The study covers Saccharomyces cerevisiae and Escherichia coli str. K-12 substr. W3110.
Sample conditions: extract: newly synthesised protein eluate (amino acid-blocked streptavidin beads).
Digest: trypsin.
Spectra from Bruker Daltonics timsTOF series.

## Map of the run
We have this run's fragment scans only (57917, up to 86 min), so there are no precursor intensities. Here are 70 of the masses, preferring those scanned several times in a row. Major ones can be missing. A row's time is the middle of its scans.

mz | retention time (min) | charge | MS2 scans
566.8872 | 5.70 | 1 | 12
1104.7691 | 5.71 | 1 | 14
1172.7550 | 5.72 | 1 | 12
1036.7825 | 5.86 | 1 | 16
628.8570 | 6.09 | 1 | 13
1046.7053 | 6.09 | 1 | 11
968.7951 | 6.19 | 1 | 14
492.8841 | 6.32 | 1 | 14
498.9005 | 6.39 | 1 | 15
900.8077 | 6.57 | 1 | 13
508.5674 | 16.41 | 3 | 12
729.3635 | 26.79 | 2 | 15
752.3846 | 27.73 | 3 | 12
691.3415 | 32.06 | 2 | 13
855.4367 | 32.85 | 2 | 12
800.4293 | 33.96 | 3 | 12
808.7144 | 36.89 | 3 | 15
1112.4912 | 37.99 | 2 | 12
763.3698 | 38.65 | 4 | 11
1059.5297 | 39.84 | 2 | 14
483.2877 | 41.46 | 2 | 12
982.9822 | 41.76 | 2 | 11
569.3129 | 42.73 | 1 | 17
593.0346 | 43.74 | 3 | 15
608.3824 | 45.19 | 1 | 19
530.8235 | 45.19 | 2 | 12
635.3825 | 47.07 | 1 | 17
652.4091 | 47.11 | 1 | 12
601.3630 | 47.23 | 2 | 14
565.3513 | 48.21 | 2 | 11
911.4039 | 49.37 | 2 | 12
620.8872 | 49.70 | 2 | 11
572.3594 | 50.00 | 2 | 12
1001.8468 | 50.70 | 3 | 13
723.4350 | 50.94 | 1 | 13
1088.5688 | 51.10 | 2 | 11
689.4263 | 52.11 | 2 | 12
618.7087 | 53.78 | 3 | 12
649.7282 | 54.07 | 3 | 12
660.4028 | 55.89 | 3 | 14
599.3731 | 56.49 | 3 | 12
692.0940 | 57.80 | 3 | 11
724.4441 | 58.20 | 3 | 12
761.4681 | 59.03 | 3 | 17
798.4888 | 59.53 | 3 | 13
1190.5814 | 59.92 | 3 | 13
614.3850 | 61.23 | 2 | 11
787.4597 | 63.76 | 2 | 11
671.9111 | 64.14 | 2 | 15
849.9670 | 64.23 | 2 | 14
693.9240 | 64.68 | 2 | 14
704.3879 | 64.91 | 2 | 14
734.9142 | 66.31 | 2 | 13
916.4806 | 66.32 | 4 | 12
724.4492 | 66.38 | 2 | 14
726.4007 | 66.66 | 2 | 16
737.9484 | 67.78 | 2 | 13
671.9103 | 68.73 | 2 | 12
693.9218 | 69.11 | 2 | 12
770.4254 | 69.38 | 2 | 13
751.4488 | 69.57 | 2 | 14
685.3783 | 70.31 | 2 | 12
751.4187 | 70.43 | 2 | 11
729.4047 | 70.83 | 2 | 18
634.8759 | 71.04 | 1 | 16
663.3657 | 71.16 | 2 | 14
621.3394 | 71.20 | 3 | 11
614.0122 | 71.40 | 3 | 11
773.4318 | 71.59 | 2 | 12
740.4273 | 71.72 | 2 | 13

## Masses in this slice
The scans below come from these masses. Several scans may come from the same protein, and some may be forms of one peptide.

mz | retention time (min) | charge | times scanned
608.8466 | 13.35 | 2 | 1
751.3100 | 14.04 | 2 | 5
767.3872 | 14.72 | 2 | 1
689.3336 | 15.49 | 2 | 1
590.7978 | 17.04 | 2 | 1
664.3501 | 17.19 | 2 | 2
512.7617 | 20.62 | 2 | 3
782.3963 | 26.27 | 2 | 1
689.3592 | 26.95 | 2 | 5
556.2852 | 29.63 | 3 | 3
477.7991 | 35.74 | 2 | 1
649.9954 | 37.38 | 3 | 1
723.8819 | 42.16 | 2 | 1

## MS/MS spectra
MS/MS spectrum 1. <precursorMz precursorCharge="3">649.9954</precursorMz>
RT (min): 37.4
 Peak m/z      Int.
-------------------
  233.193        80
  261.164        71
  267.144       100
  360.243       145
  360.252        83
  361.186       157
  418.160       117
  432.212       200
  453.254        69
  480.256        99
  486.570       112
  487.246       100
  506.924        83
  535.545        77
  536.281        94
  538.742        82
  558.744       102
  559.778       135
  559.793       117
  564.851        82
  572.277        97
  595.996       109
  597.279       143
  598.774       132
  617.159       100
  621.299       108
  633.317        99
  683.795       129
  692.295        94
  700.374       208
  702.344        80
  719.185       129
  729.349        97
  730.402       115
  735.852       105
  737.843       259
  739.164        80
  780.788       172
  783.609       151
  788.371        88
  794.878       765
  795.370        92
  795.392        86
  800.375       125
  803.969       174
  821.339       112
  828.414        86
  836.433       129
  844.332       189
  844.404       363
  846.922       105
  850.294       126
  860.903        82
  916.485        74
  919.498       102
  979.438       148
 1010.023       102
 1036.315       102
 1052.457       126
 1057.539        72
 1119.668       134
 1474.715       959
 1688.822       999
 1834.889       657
Peptide candidates: {"IFVNPMQFDRPEDLAR": "moderate"}
Peak labels: 1474.715 = b12; 794.878 = y13++; 1834.889 = y15; 844.404 = y14++; 700.374 = y6; 361.186 = internal FVN; 559.778 = y9++; 729.349 = b12-NH3++; 795.370 = b13++; 261.164 = b2

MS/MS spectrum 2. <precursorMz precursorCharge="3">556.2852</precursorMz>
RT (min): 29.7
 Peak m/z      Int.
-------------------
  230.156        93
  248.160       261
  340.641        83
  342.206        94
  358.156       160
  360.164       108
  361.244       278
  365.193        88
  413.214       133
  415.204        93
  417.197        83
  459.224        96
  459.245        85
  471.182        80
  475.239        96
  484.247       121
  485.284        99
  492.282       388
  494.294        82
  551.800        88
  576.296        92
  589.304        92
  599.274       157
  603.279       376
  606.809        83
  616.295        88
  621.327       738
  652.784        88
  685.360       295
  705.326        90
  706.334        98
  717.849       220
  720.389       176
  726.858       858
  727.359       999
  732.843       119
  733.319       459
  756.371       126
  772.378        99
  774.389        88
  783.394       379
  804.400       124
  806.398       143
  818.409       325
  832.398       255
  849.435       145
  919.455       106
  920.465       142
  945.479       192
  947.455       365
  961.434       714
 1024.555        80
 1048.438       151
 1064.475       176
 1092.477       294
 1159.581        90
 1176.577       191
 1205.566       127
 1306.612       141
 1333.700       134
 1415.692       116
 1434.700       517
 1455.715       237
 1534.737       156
Peptide candidates: {"TINRFGEEVEMITK": "very strong"}
Peak labels: 727.359 = y12++ isotope; 726.858 = y12++; 621.327 = y5; 1434.700 = y12-H2O; 492.282 = y4; 783.394 = y13++; 947.455 = b8; 818.409 = b7; 361.244 = y3; 248.160 = y2; 832.398 = y7-NH3; 717.849 = y12-H2O++; 720.389 = y6; 849.435 = y7; 1306.612 = b11; 919.455 = a8; 485.284 = b4; 475.239 = internal NRFG; 774.389 = y13-H2O++

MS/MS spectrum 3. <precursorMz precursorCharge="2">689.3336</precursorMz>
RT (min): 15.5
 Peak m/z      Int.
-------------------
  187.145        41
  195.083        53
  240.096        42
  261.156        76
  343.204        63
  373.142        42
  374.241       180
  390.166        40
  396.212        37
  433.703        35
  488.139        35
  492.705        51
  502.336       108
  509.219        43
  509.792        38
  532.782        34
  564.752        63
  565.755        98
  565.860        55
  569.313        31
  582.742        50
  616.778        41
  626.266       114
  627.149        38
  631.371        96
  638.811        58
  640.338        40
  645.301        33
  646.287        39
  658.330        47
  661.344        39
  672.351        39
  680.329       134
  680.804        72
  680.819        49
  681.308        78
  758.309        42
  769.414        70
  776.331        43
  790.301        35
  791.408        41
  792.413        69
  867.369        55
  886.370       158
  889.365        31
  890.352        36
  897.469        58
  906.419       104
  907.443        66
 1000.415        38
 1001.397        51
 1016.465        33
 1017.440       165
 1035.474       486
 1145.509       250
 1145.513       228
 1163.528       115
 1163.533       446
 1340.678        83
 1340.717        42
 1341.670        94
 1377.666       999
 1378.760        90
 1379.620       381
Peptide candidates: {"TLQEDC(cam)EKLNK": "very strong"}
Peak labels: 1377.666 = precursor; 1035.474 = y8; 1163.533 = y9; 1145.513 = y9-H2O; 374.241 = y3; 680.329 = precursor-H2O++; 502.336 = y4; 906.419 = y7; 631.371 = y5; 261.156 = y2; 343.204 = b3; 638.811 = y10++; 680.819 = precursor-NH3++; 791.408 = y6; 187.145 = a2; 396.212 = y6++

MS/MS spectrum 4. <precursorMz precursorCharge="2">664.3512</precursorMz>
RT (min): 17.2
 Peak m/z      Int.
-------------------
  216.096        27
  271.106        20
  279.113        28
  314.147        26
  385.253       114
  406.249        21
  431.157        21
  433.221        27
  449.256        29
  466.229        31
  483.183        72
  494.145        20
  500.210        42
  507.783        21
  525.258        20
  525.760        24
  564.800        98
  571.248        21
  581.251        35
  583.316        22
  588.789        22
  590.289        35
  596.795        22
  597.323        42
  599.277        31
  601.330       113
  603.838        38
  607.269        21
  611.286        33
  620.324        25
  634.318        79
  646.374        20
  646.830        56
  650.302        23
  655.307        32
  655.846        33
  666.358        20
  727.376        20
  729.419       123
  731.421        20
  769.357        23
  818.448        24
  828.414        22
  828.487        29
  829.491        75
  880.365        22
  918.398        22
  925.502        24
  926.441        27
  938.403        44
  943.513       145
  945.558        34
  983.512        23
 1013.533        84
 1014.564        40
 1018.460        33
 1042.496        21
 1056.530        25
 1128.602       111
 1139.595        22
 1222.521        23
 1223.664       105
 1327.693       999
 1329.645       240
Peptide candidates: {"AQNADVKTDIPR": "very strong"}
Peak labels: 1327.693 = precursor; 943.513 = y8; 729.419 = y6; 385.253 = y3; 601.330 = y5; 1128.602 = y10; 564.800 = y10++; 483.183 = b5-NH3; 500.210 = b5; 1014.564 = y9; 655.846 = precursor-NH3++; 599.277 = b6; 828.487 = y7; 314.147 = b3; 620.324 = y11-NH3++; 1056.530 = b10; 925.502 = y8-H2O; 583.316 = y5-H2O; 828.414 = b8; 507.783 = y9++; 727.376 = b7

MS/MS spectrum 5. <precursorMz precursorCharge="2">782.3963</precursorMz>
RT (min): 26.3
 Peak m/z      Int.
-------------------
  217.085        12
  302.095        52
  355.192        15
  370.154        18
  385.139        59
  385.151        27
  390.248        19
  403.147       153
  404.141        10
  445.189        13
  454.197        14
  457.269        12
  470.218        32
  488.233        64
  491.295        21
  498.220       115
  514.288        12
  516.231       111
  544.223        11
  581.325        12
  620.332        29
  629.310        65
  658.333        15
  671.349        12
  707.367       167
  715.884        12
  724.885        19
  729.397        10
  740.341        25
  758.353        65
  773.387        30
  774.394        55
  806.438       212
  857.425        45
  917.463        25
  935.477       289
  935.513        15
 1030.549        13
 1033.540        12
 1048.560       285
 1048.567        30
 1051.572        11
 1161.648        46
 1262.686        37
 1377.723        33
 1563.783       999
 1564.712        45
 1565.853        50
Peptide candidates: {"DADTLLEVSETSKR": "very strong"}
Peak labels: 1563.783 = precursor; 935.477 = y8; 1048.560 = y9; 806.438 = y7; 707.367 = y6; 403.147 = b4; 498.220 = b5-H2O; 516.231 = b5; 758.353 = b7; 629.310 = b6; 488.233 = a5; 385.139 = b4-H2O; 302.095 = b3; 1161.648 = y10; 857.425 = b8; 1262.686 = y11; 1377.723 = y12; 773.387 = precursor-H2O++; 620.332 = y5; 740.341 = b7-H2O; 917.463 = y8-H2O; 491.295 = y4; 724.885 = y13++; 390.248 = y3; 445.189 = internal EVSE; 1030.549 = y9-H2O; 715.884 = y13-H2O++; 581.325 = y10++; 457.269 = internal TLLE

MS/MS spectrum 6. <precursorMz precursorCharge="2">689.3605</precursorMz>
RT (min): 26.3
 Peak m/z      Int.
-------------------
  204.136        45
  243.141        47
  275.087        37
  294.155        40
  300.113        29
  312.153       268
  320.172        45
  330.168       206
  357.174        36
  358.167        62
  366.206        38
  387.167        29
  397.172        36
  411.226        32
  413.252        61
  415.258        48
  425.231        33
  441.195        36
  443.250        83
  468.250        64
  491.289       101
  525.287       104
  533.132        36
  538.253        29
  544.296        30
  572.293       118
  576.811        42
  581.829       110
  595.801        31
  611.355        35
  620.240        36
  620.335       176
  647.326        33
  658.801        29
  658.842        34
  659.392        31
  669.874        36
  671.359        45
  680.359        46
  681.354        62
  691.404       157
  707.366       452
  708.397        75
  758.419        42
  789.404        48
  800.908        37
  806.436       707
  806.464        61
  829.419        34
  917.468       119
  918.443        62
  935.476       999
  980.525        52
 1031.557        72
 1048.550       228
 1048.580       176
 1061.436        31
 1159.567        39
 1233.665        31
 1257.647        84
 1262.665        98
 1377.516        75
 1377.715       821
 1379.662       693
Against scan 5, this peptide measures about 186.07 Da lighter. The peaks in common include that scan's y4, y5, y6, y7, y8 and y9. Moved by the same mass: scan 5's b5 to 330.168 (b3 here), b6 to 443.250 (b4 here), b7 to 572.293 (b5 here), b8 to 671.359 (b6 here).
Peptide candidates: {"DTLLEVSETSKR": "very strong"}
Peak labels: 935.476 = y8; 1377.715 = precursor; 806.436 = y7; 707.366 = y6; 312.153 = b3-H2O; 1048.550 = y9; 330.168 = b3; 620.335 = y5; 917.468 = y8-H2O; 572.293 = b5; 491.289 = y4; 443.250 = b4; 918.443 = y8-NH3; 789.404 = y7-NH3; 415.258 = a4; 680.359 = precursor-H2O++; 671.359 = b6; 544.296 = a5

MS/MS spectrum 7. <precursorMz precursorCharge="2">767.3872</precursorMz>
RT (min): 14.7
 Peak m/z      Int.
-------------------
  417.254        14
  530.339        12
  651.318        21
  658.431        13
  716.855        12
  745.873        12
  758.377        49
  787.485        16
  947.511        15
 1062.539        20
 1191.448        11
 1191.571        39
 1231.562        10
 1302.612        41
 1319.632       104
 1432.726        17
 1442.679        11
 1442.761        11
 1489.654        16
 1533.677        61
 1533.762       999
Relative to scan 3, this peptide measures about 156.11 Da heavier. Shifted by that mass: scan 3's y2 to 417.254 (y3 here), y3 to 530.339 (y4 here), y4 to 658.431 (y5 here), y5 to 787.485 (y6 here), y6 to 947.511 (y7 here).
Peptide candidates: {"TLQEDC(cam)EKLNKR": "very strong"}
Peak labels: 1533.762 = precursor; 1319.632 = y10; 758.377 = precursor-H2O++; 1302.612 = y10-NH3; 1191.571 = y9; 651.318 = y10-H2O++; 1062.539 = y8; 1432.726 = y11; 787.485 = y6; 947.511 = y7; 417.254 = y3; 658.431 = y5; 530.339 = y4; 716.855 = y11++; 1231.562 = b10

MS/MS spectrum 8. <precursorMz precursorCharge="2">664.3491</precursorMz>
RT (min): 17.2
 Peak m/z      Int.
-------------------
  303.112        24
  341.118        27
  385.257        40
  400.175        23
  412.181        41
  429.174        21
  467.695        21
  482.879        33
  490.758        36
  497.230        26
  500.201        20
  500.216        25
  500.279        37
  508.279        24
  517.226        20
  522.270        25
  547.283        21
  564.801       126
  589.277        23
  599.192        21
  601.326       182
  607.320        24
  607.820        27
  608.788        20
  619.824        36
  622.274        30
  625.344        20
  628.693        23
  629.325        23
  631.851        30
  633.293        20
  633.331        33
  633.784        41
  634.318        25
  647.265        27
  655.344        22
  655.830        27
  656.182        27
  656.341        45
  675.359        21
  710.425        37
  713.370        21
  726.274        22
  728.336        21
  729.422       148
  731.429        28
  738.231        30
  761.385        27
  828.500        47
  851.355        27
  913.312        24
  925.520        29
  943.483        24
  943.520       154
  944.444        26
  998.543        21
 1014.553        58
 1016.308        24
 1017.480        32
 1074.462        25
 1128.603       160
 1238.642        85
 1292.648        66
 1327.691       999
Same precursor as scan 4 and at about the same time. Shared peaks include scan 4's y3, y5, y6, y7, y8, y9, y10 and y10++.
Peptide candidates: {"AQNADVKTDIPR": "very strong"}
Peak labels: 1327.691 = precursor; 601.326 = y5; 1128.603 = y10; 943.520 = y8; 729.422 = y6; 564.801 = y10++; 1238.642 = y11-H2O; 1014.553 = y9; 828.500 = y7; 385.257 = y3; 500.279 = y4; 619.824 = y11-H2O++; 925.520 = y8-H2O; 655.830 = precursor-NH3++; 500.216 = b5; 655.344 = precursor-H2O++; 429.174 = internal QNAD

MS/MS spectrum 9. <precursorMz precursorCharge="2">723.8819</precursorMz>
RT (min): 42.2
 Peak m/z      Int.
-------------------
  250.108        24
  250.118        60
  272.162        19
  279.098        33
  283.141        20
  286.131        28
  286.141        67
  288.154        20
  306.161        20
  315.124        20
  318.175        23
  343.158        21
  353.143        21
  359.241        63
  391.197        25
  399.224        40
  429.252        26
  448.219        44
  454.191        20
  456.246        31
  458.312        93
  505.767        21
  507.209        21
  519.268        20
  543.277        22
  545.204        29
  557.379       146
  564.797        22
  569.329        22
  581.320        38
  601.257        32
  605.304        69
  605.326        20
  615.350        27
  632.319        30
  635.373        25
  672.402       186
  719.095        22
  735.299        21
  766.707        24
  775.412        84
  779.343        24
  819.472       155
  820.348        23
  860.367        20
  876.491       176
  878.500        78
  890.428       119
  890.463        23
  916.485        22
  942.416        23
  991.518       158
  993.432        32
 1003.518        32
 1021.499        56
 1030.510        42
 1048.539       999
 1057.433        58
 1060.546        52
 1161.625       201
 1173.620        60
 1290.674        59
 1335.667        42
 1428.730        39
Peptide candidates: {"GVEIGDGFDVVALR": "very strong"}
Peak labels: 1048.539 = y10; 1161.625 = y11; 672.402 = y6; 876.491 = y8; 991.518 = y9; 819.472 = y7; 557.379 = y5; 458.312 = y4; 286.141 = b3; 359.241 = y3; 1290.674 = y12; 399.224 = b4; 581.320 = y11++; 456.246 = b5

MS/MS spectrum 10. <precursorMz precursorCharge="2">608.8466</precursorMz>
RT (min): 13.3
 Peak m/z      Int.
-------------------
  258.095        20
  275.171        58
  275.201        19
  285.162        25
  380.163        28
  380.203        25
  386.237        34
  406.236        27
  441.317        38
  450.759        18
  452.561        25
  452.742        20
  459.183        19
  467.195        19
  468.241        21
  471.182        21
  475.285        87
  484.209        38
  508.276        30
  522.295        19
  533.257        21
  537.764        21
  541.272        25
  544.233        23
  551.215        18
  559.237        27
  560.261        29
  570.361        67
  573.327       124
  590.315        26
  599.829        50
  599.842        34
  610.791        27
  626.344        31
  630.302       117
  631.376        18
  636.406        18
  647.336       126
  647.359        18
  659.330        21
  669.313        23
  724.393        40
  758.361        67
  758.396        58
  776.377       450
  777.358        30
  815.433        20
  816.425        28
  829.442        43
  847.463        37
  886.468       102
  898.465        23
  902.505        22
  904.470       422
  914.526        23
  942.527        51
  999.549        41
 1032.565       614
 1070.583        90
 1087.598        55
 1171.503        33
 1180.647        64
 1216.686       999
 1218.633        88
Peptide candidates: {"ALKKEGDSIGAK": "very strong"}
Peak labels: 1216.686 = precursor; 1032.565 = y10; 776.377 = y8; 904.470 = y9; 647.336 = y7; 573.327 = y11++; 630.302 = y7-NH3; 886.468 = y9-H2O; 1070.583 = b11; 475.285 = y5; 570.361 = b5; 758.361 = y8-H2O; 275.171 = y3; 942.527 = b9; 829.442 = b8; 999.549 = b10; 724.393 = b7-H2O; 441.317 = b4; 599.842 = precursor-H2O++; 386.237 = internal KKE; 508.276 = y10-NH3++; 590.315 = y6; 914.526 = a9; 452.742 = y9++

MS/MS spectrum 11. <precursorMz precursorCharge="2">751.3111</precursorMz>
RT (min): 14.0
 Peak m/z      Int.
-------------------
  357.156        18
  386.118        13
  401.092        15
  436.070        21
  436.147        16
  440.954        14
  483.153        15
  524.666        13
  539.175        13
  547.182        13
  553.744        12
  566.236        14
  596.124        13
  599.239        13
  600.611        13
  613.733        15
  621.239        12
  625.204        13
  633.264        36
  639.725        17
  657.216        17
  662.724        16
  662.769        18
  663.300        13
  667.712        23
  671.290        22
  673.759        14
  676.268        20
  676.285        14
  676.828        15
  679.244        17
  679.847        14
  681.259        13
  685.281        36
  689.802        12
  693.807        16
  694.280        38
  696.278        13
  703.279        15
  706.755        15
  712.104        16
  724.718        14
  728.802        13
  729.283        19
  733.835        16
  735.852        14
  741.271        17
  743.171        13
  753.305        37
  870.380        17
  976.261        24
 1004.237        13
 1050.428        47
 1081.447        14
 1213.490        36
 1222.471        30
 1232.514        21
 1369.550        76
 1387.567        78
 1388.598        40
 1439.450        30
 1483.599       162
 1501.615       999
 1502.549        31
Peptide candidates: unassigned

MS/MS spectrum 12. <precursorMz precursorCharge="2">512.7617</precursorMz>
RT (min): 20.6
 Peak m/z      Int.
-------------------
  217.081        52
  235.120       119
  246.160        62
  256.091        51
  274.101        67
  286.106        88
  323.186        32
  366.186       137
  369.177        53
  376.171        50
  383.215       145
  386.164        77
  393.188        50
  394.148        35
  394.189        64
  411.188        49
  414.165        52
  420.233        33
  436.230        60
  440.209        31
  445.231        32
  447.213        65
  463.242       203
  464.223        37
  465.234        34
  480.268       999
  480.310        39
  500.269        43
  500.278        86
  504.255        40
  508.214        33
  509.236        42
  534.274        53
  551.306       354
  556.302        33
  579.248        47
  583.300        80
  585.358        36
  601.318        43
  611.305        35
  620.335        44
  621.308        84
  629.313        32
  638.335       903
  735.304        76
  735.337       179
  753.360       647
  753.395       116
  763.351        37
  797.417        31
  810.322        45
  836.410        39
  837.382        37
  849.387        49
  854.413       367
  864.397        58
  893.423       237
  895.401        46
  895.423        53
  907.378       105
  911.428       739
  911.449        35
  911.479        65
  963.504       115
Peptide candidates: unassigned

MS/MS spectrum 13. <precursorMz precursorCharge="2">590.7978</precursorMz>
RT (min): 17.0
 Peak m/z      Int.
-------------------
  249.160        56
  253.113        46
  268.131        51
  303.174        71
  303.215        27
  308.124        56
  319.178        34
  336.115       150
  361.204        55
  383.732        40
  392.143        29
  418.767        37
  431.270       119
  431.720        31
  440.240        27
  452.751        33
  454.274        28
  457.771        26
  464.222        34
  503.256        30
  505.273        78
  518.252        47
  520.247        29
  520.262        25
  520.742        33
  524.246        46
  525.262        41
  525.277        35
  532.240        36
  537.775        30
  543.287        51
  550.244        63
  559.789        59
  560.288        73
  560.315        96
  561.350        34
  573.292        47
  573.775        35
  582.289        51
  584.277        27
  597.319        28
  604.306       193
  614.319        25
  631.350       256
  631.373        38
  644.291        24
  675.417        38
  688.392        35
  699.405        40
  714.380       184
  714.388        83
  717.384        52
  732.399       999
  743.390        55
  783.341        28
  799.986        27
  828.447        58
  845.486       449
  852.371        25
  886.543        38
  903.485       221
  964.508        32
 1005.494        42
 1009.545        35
Peptide candidates: {"N(deam)GYLTAEQRK": "strong"}
Peak labels: 732.399 = y6; 845.486 = y7; 631.350 = y5; 336.115 = b3; 431.270 = y3; 560.315 = y4; 714.388 = y6-H2O; 550.244 = b5; 828.447 = y7-NH3; 308.124 = a3; 543.287 = y4-NH3; 582.289 = precursor-NH3++; 532.240 = b5-H2O; 303.215 = y2; 614.319 = y5-NH3

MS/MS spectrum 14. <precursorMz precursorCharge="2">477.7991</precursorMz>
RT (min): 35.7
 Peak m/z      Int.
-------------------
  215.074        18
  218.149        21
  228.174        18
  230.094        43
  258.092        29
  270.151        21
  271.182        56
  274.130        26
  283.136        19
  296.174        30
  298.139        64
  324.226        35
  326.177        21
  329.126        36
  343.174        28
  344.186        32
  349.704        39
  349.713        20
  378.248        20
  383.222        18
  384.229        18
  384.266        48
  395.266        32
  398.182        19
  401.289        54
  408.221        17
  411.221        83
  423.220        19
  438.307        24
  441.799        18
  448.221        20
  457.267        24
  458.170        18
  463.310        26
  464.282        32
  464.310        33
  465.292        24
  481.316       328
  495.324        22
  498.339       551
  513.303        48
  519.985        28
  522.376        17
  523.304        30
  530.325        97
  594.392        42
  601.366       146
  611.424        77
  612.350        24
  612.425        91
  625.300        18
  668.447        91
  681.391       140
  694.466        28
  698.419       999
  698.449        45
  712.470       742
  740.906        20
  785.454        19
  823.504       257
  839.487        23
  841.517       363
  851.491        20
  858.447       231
Peptide candidates: {"IETLPLLR": "very strong"}
Peak labels: 712.470 = y6; 498.339 = y4; 841.517 = y7; 481.316 = y4-NH3; 823.504 = y7-H2O; 611.424 = y5; 401.289 = y3; 384.266 = y3-NH3; 594.392 = y5-NH3; 344.186 = b3; 694.466 = y6-H2O; 457.267 = b4; 326.177 = b3-H2O

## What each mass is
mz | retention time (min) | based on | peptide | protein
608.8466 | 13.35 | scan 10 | ALKKEGDSIGAK | aroC
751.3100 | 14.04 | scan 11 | no label | -
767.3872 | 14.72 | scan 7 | TLQEDC(cam)EKLNKR | panC
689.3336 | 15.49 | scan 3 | TLQEDC(cam)EKLNK | panC
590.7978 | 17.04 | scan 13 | N(deam)GYLTAEQRK | panC
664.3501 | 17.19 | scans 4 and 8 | AQNADVKTDIPR | aroC
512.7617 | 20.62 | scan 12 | no label | -
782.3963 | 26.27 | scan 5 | DADTLLEVSETSKR | panC
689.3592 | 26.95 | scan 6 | DTLLEVSETSKR | panC
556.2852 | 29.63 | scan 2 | TINRFGEEVEMITK | aroC
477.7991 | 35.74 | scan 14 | IETLPLLR | panC
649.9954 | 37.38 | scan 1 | IFVNPMQFDRPEDLAR (uncertain) | panC, if the peptide is right
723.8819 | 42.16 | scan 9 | GVEIGDGFDVVALR | aroC

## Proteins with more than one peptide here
- Scans 2, 4, 8, 9 and 10: 4 peptides of Chorismate synthase (aroC, P63610). These scans cover residues 195-206, 242-255, 304-317 and 349-360 of its 361 residues.
- Scans 3, 5, 6, 7, 13 and 14: 6 peptides of Pantothenate synthetase (panC, Q8X930). These scans cover residues 4-11, 74-85, 190-199 and 247-260 of its 283 residues. Scan 1 may belong here too.